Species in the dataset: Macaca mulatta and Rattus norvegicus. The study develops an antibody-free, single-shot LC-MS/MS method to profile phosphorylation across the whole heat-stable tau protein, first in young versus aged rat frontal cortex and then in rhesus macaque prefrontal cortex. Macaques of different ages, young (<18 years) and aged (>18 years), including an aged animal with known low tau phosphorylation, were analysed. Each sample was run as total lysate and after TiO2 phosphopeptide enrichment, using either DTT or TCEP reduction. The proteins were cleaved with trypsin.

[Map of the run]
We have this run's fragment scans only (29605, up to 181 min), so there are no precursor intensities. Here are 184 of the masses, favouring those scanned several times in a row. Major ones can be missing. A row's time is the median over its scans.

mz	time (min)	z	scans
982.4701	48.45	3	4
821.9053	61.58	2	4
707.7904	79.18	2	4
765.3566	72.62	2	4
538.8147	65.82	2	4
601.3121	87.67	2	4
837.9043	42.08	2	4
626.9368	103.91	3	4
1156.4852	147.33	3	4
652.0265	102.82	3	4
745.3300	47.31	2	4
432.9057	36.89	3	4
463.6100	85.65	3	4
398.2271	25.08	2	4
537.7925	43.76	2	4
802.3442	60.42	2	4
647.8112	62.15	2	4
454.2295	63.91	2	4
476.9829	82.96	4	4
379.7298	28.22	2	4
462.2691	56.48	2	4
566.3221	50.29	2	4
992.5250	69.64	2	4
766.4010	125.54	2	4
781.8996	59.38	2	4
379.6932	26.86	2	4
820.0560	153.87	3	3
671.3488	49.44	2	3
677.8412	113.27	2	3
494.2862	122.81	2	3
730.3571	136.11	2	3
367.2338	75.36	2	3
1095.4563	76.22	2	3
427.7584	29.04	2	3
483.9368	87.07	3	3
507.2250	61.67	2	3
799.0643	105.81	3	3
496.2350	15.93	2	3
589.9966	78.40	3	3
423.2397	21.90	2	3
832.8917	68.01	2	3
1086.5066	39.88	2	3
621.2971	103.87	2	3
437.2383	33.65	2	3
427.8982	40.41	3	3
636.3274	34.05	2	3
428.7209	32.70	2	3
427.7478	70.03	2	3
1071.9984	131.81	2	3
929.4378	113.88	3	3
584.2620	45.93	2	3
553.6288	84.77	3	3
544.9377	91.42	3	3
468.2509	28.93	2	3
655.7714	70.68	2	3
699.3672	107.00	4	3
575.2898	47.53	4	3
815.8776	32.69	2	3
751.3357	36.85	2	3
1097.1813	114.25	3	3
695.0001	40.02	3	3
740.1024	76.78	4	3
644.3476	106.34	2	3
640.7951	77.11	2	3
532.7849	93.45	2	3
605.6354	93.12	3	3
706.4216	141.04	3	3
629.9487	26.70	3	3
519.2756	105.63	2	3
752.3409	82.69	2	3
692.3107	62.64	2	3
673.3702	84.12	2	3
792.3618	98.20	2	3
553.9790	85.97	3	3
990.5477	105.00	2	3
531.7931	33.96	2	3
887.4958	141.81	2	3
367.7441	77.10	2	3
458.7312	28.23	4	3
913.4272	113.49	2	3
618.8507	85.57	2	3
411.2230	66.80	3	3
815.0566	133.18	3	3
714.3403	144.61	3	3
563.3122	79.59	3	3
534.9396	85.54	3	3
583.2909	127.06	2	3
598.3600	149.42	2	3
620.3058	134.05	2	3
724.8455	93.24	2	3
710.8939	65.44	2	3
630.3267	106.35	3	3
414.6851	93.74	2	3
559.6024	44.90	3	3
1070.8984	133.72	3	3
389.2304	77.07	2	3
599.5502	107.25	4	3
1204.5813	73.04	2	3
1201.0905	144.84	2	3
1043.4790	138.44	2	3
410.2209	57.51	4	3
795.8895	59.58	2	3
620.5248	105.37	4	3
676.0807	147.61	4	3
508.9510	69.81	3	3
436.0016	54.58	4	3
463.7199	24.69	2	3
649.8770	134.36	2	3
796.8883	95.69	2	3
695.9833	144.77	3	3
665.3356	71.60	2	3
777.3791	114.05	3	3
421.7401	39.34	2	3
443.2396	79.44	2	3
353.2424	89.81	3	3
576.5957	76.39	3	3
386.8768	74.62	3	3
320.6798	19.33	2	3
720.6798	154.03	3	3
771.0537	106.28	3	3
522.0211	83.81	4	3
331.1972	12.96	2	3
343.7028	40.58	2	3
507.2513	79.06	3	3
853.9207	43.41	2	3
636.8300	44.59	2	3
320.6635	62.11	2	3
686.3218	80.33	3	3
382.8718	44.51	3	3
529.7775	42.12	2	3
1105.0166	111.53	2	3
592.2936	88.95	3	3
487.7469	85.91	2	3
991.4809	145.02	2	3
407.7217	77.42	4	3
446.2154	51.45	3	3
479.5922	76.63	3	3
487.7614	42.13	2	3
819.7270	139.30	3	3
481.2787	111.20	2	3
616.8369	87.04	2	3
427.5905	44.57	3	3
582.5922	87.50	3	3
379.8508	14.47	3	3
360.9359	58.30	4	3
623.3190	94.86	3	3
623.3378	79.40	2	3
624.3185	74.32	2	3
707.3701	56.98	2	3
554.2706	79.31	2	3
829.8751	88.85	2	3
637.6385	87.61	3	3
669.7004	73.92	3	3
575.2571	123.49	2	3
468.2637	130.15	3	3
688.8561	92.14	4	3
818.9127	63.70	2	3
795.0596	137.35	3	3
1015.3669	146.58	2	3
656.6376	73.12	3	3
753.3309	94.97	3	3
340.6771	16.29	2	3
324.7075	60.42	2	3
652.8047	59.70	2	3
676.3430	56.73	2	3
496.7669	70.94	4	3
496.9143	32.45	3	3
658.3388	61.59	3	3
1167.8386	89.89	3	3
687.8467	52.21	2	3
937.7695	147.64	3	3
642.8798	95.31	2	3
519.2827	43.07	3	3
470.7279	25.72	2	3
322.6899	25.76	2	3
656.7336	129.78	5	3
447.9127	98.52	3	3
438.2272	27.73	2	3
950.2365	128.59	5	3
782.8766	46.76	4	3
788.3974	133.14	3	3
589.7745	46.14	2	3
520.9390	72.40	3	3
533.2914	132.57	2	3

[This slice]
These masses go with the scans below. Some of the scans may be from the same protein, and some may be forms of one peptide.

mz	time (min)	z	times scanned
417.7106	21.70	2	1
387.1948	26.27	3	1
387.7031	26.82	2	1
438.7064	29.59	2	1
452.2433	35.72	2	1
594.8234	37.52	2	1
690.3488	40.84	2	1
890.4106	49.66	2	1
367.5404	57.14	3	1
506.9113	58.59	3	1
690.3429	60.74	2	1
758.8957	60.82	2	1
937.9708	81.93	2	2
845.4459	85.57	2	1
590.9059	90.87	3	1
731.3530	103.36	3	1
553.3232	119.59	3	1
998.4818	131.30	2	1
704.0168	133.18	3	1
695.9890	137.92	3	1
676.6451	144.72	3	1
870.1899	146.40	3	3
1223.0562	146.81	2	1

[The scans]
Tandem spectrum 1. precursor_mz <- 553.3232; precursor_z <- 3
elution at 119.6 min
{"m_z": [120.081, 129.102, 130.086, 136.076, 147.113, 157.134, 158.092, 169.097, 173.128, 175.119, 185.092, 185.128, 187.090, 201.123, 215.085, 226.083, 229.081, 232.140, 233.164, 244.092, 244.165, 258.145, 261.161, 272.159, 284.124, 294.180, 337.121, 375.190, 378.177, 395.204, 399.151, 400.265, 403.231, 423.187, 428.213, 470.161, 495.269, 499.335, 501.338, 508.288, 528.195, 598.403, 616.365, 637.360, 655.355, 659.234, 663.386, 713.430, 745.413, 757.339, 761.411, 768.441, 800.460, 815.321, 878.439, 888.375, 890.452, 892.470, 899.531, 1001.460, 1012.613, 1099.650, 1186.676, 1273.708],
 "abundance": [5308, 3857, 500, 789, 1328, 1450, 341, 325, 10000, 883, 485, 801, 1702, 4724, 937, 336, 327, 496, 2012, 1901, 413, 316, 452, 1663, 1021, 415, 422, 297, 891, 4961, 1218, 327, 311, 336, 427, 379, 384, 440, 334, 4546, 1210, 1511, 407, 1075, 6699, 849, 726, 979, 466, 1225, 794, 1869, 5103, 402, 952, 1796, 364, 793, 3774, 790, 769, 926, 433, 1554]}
Hits:
#1 SLAISSSLVSDVVRPK (99%)
Assignments: 147.11 y1, 244.17 y2, 400.27 y3, 499.34 y4, 598.40 y5, 713.43 y6, 800.46 y7, 899.53 y8, 1012.61 y9, 1099.65 y10, 1186.68 y11, 1273.71 y12, 637.36 y12(2+), 201.12 b2, 272.16 b3, 129.10 y1-H2O, 130.09 y1-NH3, 173.13 a2, 375.19 ISSS internal
Likely co-fragmented peptide: TKPADDEMLFIYGR/3 at m/z 552.61, with 175.12 y1, 232.14 y2, 395.20 y3, 508.29 y4, 655.36 y5, 757.34 b7, 768.44 y6, 888.38 b8, 1001.46 b9

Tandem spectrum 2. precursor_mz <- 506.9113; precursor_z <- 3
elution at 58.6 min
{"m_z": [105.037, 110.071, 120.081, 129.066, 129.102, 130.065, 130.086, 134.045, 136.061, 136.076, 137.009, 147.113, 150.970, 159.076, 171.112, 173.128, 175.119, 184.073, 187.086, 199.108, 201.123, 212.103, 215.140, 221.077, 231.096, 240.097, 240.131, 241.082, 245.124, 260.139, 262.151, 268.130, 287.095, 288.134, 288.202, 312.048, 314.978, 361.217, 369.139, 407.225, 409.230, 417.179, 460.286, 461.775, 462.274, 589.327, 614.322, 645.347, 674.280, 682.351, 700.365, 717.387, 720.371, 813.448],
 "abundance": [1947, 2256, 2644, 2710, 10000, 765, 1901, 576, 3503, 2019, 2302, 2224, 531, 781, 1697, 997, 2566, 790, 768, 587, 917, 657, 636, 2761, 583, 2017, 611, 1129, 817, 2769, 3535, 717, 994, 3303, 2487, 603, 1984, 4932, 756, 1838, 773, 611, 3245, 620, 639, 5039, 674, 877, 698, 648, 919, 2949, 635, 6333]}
Hits:
#1 TWEEQQQEVVSR (99%)
Assignments: 175.12 y1, 262.15 y2, 361.22 y3, 460.29 y4, 589.33 y5, 717.39 y6, 288.13 b2, 417.18 b3, 674.28 b5, 245.12 y2-NH3, 700.37 y6-NH3, 260.14 a2

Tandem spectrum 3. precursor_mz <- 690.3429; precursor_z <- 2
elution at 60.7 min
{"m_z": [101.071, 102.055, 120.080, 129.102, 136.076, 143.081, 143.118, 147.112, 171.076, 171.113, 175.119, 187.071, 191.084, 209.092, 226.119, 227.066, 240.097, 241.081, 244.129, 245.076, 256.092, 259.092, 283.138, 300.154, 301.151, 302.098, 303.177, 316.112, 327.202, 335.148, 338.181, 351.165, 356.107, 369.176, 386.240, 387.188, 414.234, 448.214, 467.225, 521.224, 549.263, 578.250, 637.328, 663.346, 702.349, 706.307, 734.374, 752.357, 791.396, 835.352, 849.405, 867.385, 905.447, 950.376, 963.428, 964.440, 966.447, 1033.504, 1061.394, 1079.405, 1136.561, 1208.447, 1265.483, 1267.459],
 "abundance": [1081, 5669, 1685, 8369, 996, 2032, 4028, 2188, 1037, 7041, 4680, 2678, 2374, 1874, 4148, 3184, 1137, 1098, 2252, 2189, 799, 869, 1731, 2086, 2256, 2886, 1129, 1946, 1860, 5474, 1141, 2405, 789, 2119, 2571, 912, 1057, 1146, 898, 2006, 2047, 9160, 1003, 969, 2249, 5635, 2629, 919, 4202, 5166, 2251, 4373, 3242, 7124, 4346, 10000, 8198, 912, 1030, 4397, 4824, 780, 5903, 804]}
Hits:
#1 DKGIVDSEGNAFK (99%)
Assignments: 147.11 y1, 752.36 y7, 867.39 y8, 966.45 y9, 1136.56 y11, 244.13 b2, 301.15 b3, 414.23 b4, 129.10 y1-H2O, 226.12 b2-H2O, 283.14 b3-H2O, 386.24 a4, 102.06 Imm-E, 120.08 Imm-F
Likely co-fragmented peptide: LGEEDEQGWC(+57.02)R/2 at m/z 689.79, with 171.11 b2, 175.12 y1, 300.15 b3, 335.15 y2, 521.22 y3, 578.25 y4, 706.31 y5, 835.35 y6, 950.38 y7, 1265.48 y10

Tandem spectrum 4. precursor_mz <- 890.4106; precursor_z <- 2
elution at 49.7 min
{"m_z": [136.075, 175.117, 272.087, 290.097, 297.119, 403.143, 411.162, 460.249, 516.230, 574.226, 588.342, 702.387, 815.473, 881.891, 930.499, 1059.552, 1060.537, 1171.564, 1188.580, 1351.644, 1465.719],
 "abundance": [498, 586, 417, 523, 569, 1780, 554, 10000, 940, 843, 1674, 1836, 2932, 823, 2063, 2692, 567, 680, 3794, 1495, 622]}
Hits:
#1 EANNYEEDLNKPTSR (99%)
Assignments: 175.12 y1, 460.25 y4, 588.34 y5, 702.39 y6, 815.47 y7, 930.50 y8, 1059.55 y9, 1188.58 y10, 1351.64 y11, 1171.56 y10-NH3, 297.12 b3-H2O, 411.16 b4-H2O, 574.23 b5-H2O, 881.89 precursor-NH3(2+), 136.08 Imm-Y

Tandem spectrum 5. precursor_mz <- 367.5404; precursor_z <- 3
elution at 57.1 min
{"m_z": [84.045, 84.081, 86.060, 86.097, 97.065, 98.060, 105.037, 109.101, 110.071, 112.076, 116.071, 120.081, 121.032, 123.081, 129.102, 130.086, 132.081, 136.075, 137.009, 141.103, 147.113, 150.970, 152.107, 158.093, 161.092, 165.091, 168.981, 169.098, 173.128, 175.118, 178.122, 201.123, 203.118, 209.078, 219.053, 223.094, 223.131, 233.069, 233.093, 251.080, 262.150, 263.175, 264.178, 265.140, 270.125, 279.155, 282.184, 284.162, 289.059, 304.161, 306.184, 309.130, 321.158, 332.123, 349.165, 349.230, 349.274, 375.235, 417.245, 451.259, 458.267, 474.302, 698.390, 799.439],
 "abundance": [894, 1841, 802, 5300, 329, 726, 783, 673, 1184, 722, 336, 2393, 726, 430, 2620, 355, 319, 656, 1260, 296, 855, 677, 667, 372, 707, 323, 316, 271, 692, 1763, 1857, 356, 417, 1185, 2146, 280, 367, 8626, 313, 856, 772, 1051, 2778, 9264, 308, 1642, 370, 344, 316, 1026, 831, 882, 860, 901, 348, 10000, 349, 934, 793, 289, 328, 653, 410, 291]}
Hits:
#1 TSLTSHVLSR (99%)
Assignments: 175.12 y1, 262.15 y2, 375.24 y3, 474.30 y4, 306.18 y5(2+), 698.39 y6, 799.44 y7, 158.09 y1-NH3, 284.16 b3-H2O, 161.09 a2, 86.10 Imm-L/I, 110.07 Imm-H

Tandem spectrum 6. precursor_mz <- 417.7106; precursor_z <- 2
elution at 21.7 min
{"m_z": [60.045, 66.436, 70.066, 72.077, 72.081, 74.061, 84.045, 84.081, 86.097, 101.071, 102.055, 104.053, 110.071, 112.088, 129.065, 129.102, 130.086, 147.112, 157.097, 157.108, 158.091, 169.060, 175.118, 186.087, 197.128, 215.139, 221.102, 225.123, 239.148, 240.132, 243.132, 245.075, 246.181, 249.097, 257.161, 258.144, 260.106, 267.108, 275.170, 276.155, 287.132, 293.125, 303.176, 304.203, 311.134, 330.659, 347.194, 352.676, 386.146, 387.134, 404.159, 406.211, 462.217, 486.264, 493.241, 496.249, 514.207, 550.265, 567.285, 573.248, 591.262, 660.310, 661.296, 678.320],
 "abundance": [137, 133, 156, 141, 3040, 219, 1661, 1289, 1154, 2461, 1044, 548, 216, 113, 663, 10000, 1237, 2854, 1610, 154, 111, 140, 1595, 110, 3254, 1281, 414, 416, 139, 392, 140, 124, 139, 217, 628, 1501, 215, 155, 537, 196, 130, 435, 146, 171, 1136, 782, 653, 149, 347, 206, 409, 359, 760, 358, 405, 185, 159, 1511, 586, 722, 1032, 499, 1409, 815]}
Hits:
#1 GVQGSMQK (99%)
Assignments: 147.11 y1, 275.17 y2, 406.21 y3, 493.24 y4, 550.27 y5, 678.32 y6, 157.10 b2, 130.09 y1-NH3, 258.14 y2-NH3, 660.31 y6-H2O, 661.30 y6-NH3, 330.66 y6-H2O(2+), 129.10 a2, 257.16 a3, 158.09 QG-CO internal, 186.09 QG internal, 260.11 MQ internal, 404.16 QGSM internal, 60.05 Imm-S, 72.08 Imm-V, 84.05 Imm-Q-NH3, 84.08 Imm-K-NH3, 101.07 Imm-Q, 104.05 Imm-M

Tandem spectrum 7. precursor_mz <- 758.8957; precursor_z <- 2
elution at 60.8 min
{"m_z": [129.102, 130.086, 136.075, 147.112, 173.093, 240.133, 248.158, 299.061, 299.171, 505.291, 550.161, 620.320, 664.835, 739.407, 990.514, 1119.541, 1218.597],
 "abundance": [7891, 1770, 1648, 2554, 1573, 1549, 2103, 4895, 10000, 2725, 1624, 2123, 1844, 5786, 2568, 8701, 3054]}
Hits:
#1 IGQVEEQIDKETK (99%)
Assignments: 147.11 y1, 248.16 y2, 505.29 y4, 620.32 y5, 990.51 y8, 1119.54 y9, 1218.60 y10, 299.17 b3, 129.10 y1-H2O, 130.09 y1-NH3, 664.84 y11-H2O(2+)

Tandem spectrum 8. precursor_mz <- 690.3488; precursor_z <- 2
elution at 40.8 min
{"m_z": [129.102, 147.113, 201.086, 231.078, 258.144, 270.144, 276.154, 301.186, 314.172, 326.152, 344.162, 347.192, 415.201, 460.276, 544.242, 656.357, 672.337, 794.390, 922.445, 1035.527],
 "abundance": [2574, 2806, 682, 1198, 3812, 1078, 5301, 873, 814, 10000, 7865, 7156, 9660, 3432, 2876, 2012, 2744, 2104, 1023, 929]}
Hits:
#1 ASGQLQSVTASSDK at M+1 (90%)
Assignments: 147.11 y1, 794.39 y8, 922.45 y9, 1035.53 y10, 344.16 b4, 672.34 b7, 129.10 y1-H2O, 326.15 b4-H2O

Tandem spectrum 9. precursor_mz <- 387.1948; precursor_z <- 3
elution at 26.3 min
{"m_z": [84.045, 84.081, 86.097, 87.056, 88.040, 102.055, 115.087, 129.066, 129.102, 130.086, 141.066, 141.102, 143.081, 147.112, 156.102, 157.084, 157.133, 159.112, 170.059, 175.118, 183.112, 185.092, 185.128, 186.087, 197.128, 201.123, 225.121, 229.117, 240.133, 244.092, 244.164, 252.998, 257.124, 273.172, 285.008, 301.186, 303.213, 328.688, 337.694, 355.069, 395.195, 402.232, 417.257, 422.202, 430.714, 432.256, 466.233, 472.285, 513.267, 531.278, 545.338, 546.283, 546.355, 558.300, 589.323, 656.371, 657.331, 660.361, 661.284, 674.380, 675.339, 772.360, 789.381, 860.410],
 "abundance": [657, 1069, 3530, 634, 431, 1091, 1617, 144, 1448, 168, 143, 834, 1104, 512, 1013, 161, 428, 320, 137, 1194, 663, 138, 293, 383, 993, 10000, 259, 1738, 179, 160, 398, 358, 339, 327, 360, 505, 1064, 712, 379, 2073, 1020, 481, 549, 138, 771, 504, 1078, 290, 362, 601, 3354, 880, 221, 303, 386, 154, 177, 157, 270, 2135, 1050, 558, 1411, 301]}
Hits:
#1 DIAANEENRK (99%)
Assignments: 147.11 y1, 303.21 y2, 417.26 y3, 675.34 y5, 789.38 y6, 395.20 y6(2+), 430.71 y7(2+), 466.23 y8(2+), 229.12 b2, 129.10 y1-H2O, 130.09 y1-NH3, 657.33 y5-H2O, 772.36 y6-NH3, 422.20 y7-NH3(2+), 88.04 a1, 201.12 a2, 115.09 AA-CO internal, 143.08 AA internal, 157.13 IA-CO internal, 185.13 IA internal, 186.09 AN internal, 244.09 NE internal, 257.12 AAN internal, 84.05 Imm-E-H2O, 84.08 Imm-K-NH3, 86.10 Imm-L/I, 87.06 Imm-N, 102.06 Imm-E

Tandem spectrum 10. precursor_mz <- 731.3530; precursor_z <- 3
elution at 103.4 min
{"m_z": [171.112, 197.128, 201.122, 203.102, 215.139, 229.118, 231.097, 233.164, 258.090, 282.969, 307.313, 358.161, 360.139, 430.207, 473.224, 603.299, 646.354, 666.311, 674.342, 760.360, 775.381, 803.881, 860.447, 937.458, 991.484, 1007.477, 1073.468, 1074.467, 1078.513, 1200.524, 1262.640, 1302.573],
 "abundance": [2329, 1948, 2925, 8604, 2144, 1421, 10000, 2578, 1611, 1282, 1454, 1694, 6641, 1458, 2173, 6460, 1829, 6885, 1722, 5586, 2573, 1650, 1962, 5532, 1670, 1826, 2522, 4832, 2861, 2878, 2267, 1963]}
Hits:
#1 TEELISPC(+57.02)ALSMSTGPENKK (90%)
Assignments: 860.45 y8, 991.48 y9, 1078.51 y10, 1262.64 y12, 760.36 y14(2+), 803.88 y15(2+), 231.10 b2, 360.14 b3, 473.22 b4, 203.10 a2, 201.12 IS internal, 258.09 PC(+57.02) internal

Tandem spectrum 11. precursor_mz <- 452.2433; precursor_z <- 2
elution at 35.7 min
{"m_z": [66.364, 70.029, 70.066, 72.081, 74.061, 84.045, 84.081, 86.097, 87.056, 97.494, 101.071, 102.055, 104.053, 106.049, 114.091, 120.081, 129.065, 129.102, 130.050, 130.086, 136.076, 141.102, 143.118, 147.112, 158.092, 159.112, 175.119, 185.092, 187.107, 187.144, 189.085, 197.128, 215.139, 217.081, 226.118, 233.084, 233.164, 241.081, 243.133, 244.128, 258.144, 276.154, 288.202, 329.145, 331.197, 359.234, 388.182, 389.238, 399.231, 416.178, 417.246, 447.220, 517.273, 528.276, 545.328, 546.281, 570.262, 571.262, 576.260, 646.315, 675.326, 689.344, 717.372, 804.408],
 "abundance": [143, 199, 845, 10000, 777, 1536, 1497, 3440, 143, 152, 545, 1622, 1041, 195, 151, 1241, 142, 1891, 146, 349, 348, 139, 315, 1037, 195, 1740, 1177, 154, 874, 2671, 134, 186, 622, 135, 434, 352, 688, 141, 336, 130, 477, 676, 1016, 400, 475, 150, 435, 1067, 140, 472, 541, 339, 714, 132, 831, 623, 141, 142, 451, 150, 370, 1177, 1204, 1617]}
Hits:
#1 VSGDGVIEK (99%)
Assignments: 147.11 y1, 276.15 y2, 389.24 y3, 545.33 y5, 717.37 y7, 804.41 y8, 187.11 b2, 244.13 b3, 416.18 b5, 129.10 y1-H2O, 130.09 y1-NH3, 258.14 y2-H2O, 226.12 b3-H2O, 159.11 a2, 388.18 a5, 215.14 IE-CO internal, 243.13 IE internal, 329.15 GDGV internal, 72.08 Imm-V, 84.05 Imm-E-H2O, 84.08 Imm-K-NH3, 86.10 Imm-L/I, 102.06 Imm-E

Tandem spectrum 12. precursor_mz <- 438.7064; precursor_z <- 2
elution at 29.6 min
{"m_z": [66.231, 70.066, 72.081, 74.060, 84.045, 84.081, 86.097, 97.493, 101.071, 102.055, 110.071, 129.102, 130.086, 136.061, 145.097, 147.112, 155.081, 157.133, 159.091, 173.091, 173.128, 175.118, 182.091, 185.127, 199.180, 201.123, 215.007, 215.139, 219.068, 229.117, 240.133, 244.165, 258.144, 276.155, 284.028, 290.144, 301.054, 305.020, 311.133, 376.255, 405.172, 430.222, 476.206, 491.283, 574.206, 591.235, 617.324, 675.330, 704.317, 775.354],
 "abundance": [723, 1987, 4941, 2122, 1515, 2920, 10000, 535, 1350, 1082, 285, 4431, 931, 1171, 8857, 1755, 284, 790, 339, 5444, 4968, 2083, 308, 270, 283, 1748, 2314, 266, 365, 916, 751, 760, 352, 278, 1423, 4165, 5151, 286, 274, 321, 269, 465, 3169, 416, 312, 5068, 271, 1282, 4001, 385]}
Hits:
#1 TALDADDR (99%)
Assignments: 175.12 y1, 290.14 y2, 405.17 y3, 476.21 y4, 591.24 y5, 704.32 y6, 775.35 y7, 173.09 b2, 574.21 y5-NH3, 155.08 b2-H2O, 74.06 a1, 145.10 a2, 157.13 AL-CO internal, 185.13 AL internal, 201.12 LD-CO internal, 229.12 LD internal, 86.10 Imm-L/I

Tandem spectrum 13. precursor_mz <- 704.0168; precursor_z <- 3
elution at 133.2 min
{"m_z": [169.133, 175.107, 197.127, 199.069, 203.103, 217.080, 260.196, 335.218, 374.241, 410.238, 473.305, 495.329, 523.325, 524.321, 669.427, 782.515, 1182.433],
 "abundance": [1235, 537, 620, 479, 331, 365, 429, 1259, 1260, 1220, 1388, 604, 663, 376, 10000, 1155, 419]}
Hits:
#1 TTGLDMSEYNSEIPVVNLK (90%)
Assignments: 260.20 y2, 374.24 y3, 473.31 y4, 669.43 y6, 335.22 y6(2+), 782.52 y7, 203.10 b2, 175.11 a2, 169.13 PV-CO internal, 197.13 PV internal, 199.07 SE-H2O internal, 217.08 SE internal, 410.24 PVVN internal, 523.33 PVVNL internal

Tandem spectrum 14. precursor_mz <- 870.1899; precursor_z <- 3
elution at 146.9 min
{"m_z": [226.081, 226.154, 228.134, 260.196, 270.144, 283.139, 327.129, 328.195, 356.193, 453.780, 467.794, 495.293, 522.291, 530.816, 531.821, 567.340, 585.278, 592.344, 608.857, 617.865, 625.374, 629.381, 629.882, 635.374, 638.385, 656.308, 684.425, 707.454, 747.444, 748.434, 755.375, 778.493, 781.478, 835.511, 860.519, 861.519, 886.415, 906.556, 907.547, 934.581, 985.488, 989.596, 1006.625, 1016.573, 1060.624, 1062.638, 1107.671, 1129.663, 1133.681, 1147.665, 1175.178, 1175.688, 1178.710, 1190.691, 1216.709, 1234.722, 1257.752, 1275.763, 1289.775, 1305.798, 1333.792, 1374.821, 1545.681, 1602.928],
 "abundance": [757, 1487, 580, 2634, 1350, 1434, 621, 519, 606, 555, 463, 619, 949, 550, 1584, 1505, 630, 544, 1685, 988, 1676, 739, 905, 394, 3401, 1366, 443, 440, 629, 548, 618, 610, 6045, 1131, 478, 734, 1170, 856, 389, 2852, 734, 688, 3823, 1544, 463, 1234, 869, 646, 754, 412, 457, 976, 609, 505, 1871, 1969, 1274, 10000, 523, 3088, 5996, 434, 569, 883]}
Hits:
#1 GVAGALRPLVQATVPATPKPPVLDLK (99%)
Assignments: 260.20 y2, 684.43 y6, 781.48 y7, 1006.63 y9, 1107.67 y10, 1178.71 y11, 1275.76 y12, 638.39 y12(2+), 1374.82 y13, 228.13 b3, 356.19 b5, 625.37 b7, 835.51 b9, 934.58 b10, 467.79 b10(2+), 1062.64 b11, 531.82 b11(2+), 1133.68 b12, 567.34 b12(2+), 1234.72 b13, 617.87 b13(2+), 1333.79 b14, 1602.93 b17, 1175.18 b24(2+), 989.60 y9-NH3, 1257.75 y12-H2O, 629.38 y12-H2O(2+), 1216.71 b13-H2O, 608.86 b13-H2O(2+), 328.20 a5, 1305.80 a14, 226.15 PK internal, 270.14 PAT internal, 495.29 PATPK internal, 522.29 PPVLD internal, 592.34 PATPKP internal, 635.37 PPVLDL internal, 629.88 y12-H2O(2+) iso1, 1175.69 b24(2+) iso1

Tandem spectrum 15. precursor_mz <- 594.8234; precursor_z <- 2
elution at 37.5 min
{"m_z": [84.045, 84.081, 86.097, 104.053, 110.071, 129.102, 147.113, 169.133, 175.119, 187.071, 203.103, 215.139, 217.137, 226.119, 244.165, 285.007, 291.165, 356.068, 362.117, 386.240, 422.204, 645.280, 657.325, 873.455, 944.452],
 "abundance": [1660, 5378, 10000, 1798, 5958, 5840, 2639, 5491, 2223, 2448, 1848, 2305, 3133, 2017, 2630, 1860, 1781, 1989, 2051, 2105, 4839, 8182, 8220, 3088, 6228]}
Hits: no reliable match

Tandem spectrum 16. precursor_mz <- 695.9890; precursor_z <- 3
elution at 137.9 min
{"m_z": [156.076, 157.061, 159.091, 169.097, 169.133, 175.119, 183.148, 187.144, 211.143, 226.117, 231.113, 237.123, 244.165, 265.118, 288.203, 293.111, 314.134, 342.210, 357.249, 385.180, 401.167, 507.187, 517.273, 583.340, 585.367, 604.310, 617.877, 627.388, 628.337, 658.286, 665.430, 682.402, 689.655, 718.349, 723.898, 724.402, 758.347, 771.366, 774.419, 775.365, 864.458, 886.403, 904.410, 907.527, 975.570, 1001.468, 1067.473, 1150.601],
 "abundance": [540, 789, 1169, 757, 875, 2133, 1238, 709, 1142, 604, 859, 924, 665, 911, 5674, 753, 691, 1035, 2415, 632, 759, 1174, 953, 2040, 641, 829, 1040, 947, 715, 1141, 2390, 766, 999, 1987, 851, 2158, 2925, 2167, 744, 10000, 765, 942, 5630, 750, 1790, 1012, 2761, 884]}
Hits:
#1 SPTDWALFTYEGNSNDIR (99%)
Assignments: 175.12 y1, 288.20 y2, 517.27 y4, 604.31 y5, 718.35 y6, 775.37 y7, 904.41 y8, 1067.47 y9, 401.17 b4, 658.29 b6, 771.37 b7, 758.35 y7-NH3, 886.40 y8-H2O, 1001.47 b9-H2O, 237.12 TY-CO internal, 265.12 TY internal, 293.11 YE internal, 314.13 PTD internal, 159.09 Imm-W

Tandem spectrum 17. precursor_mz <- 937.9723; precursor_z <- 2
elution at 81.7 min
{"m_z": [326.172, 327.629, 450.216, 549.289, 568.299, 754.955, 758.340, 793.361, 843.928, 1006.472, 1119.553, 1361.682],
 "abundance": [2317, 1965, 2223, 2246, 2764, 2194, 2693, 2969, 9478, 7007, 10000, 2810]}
Hits:
#1 STPLDNKLNVEDVDSTK (90%)
Assignments: 450.22 y4, 549.29 y5, 793.36 y7, 1006.47 y9, 1119.55 y10, 1361.68 y12, 843.93 y15(2+), 326.17 PLD internal

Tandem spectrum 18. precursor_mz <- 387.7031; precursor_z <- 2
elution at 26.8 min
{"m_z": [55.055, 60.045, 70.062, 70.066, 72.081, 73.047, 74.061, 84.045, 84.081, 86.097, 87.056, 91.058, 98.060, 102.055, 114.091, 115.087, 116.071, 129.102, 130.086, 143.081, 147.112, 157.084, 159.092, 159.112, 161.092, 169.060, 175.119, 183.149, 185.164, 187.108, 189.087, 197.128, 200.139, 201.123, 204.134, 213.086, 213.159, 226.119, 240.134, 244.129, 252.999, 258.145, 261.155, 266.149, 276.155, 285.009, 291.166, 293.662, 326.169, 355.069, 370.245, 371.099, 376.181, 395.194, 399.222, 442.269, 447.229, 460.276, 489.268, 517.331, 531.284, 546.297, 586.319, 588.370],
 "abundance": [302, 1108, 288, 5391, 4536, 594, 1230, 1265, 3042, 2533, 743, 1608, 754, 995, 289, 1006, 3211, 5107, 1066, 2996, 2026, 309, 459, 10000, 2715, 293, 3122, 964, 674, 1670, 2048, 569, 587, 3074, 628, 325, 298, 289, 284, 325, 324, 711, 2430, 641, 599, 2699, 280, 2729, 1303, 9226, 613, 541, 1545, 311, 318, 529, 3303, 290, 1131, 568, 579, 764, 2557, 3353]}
Hits:
#1 STPLDNK (98%)
Assignments: 147.11 y1, 261.16 y2, 376.18 y3, 489.27 y4, 586.32 y5, 293.66 y5(2+), 189.09 b2, 399.22 b4, 129.10 y1-H2O, 130.09 y1-NH3, 244.13 y2-NH3, 60.05 a1, 161.09 a2, 258.15 a3, 326.17 PLD internal, 70.07 Imm-P, 74.06 Imm-T, 84.08 Imm-K-NH3, 86.10 Imm-L/I, 87.06 Imm-N

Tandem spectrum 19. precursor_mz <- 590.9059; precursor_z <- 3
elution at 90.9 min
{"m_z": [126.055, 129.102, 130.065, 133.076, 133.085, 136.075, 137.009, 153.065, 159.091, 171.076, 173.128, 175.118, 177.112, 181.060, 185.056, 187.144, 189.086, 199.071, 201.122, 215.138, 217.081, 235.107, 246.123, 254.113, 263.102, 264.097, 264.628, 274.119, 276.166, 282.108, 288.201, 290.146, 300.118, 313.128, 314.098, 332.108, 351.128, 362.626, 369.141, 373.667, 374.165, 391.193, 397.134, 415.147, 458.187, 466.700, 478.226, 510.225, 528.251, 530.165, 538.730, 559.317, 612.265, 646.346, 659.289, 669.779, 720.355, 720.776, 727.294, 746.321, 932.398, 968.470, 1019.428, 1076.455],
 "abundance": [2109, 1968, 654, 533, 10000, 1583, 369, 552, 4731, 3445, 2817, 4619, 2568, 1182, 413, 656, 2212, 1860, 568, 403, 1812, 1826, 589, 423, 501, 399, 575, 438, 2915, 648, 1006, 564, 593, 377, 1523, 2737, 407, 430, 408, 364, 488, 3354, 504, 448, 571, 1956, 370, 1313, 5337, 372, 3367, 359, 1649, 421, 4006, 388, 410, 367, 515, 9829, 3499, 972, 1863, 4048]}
Hits:
#1 ESTDDFGSWSMHTDR (99%)
Assignments: 175.12 y1, 290.15 y2, 391.19 y3, 528.25 y4, 264.63 y4(2+), 659.29 y5, 746.32 y6, 373.67 y6(2+), 932.40 y7, 466.70 y7(2+), 1019.43 y8, 510.23 y8(2+), 1076.46 y9, 538.73 y9(2+), 612.27 y10(2+), 669.78 y11(2+), 727.29 y12(2+), 217.08 b2, 374.17 y3-NH3, 458.19 y7-NH3(2+), 199.07 b2-H2O, 300.12 b3-H2O, 415.15 b4-H2O, 530.17 b5-H2O, 189.09 a2, 235.11 DF-CO internal, 246.12 SW-CO internal, 263.10 DF internal, 274.12 SW internal, 314.10 TDD-H2O internal, 332.11 TDD internal, 159.09 Imm-W

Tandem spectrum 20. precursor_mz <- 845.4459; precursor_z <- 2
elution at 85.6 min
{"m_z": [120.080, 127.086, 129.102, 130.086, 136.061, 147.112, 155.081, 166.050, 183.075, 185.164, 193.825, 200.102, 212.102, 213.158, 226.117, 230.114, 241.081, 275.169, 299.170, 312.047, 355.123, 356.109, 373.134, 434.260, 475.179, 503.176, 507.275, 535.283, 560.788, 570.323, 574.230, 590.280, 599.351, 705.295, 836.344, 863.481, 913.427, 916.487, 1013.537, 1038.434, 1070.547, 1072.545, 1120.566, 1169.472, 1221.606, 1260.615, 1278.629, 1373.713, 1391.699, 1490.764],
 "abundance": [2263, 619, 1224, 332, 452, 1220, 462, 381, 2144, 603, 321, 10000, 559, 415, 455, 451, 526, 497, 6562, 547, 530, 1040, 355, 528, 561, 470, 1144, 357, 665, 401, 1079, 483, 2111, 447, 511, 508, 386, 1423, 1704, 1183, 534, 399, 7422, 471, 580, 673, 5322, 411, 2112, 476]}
Hits:
#1 AQVIGTPC(+57.02)STQISSLK (99%)
Assignments: 147.11 y1, 434.26 y4, 863.48 y8, 1120.57 y10, 560.79 y10(2+), 1221.61 y11, 1278.63 y12, 200.10 b2, 299.17 b3, 570.32 b6, 129.10 y1-H2O, 130.09 y1-NH3, 1260.62 y12-H2O, 1373.71 y13-H2O, 183.08 b2-NH3, 185.16 VI-CO internal, 212.10 TQ-H2O internal, 213.16 VI internal, 230.11 TQ internal, 574.23 PC(+57.02)STQ internal
Likely co-fragmented peptide: QEDFMTTMDANEEK/2 at m/z 844.84, with 373.13 b3, 590.28 y5, 836.34 y7, 1038.43 y9, 1169.47 y10

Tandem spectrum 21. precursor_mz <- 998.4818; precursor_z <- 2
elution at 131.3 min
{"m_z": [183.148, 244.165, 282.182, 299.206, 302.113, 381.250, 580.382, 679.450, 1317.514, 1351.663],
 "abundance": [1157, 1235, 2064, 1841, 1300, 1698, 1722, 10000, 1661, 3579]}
Hits:
#1 KAVPLAVPADDGWDNQNW (60%)
Assignments: 1317.51 y11, 299.21 b3, 580.38 b6, 679.45 b7, 302.11 y2-NH3, 282.18 b3-NH3, 381.25 AVPL internal

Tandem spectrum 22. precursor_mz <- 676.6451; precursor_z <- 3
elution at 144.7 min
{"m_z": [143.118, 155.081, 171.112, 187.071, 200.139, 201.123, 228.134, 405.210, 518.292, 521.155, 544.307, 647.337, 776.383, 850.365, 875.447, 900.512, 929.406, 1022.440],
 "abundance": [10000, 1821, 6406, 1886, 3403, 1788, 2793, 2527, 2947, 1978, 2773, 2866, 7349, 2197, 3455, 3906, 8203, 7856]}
Hits:
#1 VAGTGEGGLEEMVEELNSGK with a sodium ion in place of a proton (+21.982 Da) (unlocalised) (40%)
Assignments: 405.21 y4, 518.29 y5, 647.34 y6, 776.38 y7, 875.45 y8, 850.37 y16(2+), 929.41 y18(2+), 171.11 b2, 228.13 b3, 1022.44 b11, 143.12 a2, 200.14 a3

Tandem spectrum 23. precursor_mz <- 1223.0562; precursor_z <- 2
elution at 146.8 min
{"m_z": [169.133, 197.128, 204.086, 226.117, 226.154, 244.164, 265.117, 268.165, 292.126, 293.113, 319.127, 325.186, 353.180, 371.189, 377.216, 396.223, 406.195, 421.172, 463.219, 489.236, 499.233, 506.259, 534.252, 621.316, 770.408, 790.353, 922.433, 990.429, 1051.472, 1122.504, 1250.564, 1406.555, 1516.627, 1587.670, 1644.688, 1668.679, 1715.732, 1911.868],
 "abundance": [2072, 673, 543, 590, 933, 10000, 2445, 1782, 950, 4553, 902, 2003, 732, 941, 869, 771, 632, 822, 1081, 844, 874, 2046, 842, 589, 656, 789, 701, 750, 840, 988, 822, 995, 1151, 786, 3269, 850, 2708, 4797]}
Hits: unidentified

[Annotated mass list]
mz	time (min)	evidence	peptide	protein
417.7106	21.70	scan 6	GVQGSMQK	Reticulon (G7NCQ8)
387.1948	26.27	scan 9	DIAANEENRK	SH3BGRL
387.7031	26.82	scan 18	STPLDNK	Secretogranin-3 (A0A8J8YHC9)
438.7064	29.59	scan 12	TALDADDR	Reticulon (G7NCQ8)
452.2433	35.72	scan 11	VSGDGVIEK	Reticulon (G7NCQ8)
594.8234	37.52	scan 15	unknown	-
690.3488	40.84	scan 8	ASGQLQSVTASSDK at M+1	ARFGAP1
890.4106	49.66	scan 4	EANNYEEDLNKPTSR	Secretogranin-3 (A0A8J8YHC9)
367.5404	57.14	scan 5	TSLTSHVLSR	MLIP
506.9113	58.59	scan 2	TWEEQQQEVVSR	DBNL
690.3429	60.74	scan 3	DKGIVDSEGNAFK	Reticulon (G7NCQ8)
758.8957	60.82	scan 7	IGQVEEQIDKETK	Reticulon (G7NCQ8)
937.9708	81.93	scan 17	STPLDNKLNVEDVDSTK	Secretogranin-3 (A0A8J8YHC9)
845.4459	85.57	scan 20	AQVIGTPC(+57.02)STQISSLK	OMG
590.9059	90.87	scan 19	ESTDDFGSWSMHTDR	Reticulon (G7NCQ8)
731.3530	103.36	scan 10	TEELISPC(+57.02)ALSMSTGPENKK	MLIP
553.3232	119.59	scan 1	SLAISSSLVSDVVRPK	MLIP
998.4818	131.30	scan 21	KAVPLAVPADDGWDNQNW (uncertain)	ARFGAP1, if the peptide is right
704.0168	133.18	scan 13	TTGLDMSEYNSEIPVVNLK	Reticulon (G7NCQ8)
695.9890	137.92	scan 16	SPTDWALFTYEGNSNDIR	DBNL
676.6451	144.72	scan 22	VAGTGEGGLEEMVEELNSGK and a sodium ion in place of a proton (+21.982 Da), position not fixed by the fragments (only a guess)	DBNL, if the peptide is right
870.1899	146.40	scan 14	GVAGALRPLVQATVPATPKPPVLDLK	Cytochrome b-c1 complex subunit Rieske, mitochondrial (G7NLE4)
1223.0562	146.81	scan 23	unknown	-

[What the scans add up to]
- Scans 1, 5 and 10: 3 peptides of Muscular LMNA interacting protein (MLIP, F7EI76). These scans cover residues 174-189, 330-339 and 718-737 of its 992 residues.
- Scans 2 and 16: 2 peptides of Drebrin-like protein (DBNL, A0A1D5QWS7). These scans cover residues 24-41 and 236-247 of its 388 residues. Scan 22 may belong here too.
- Scans 3, 6, 7, 11, 12, 13 and 19: 7 peptides of Reticulon (EGK_06080, G7NCQ8). These scans cover residues 173-185, 197-204, 233-241, 267-281, 362-380, 435-442 and 661-673 of its 1030 residues.
- Scans 4, 17 and 18: 3 peptides of Secretogranin-3 (EGK_17495, A0A8J8YHC9). These scans cover residues 96-112 and 204-218 of its 468 residues.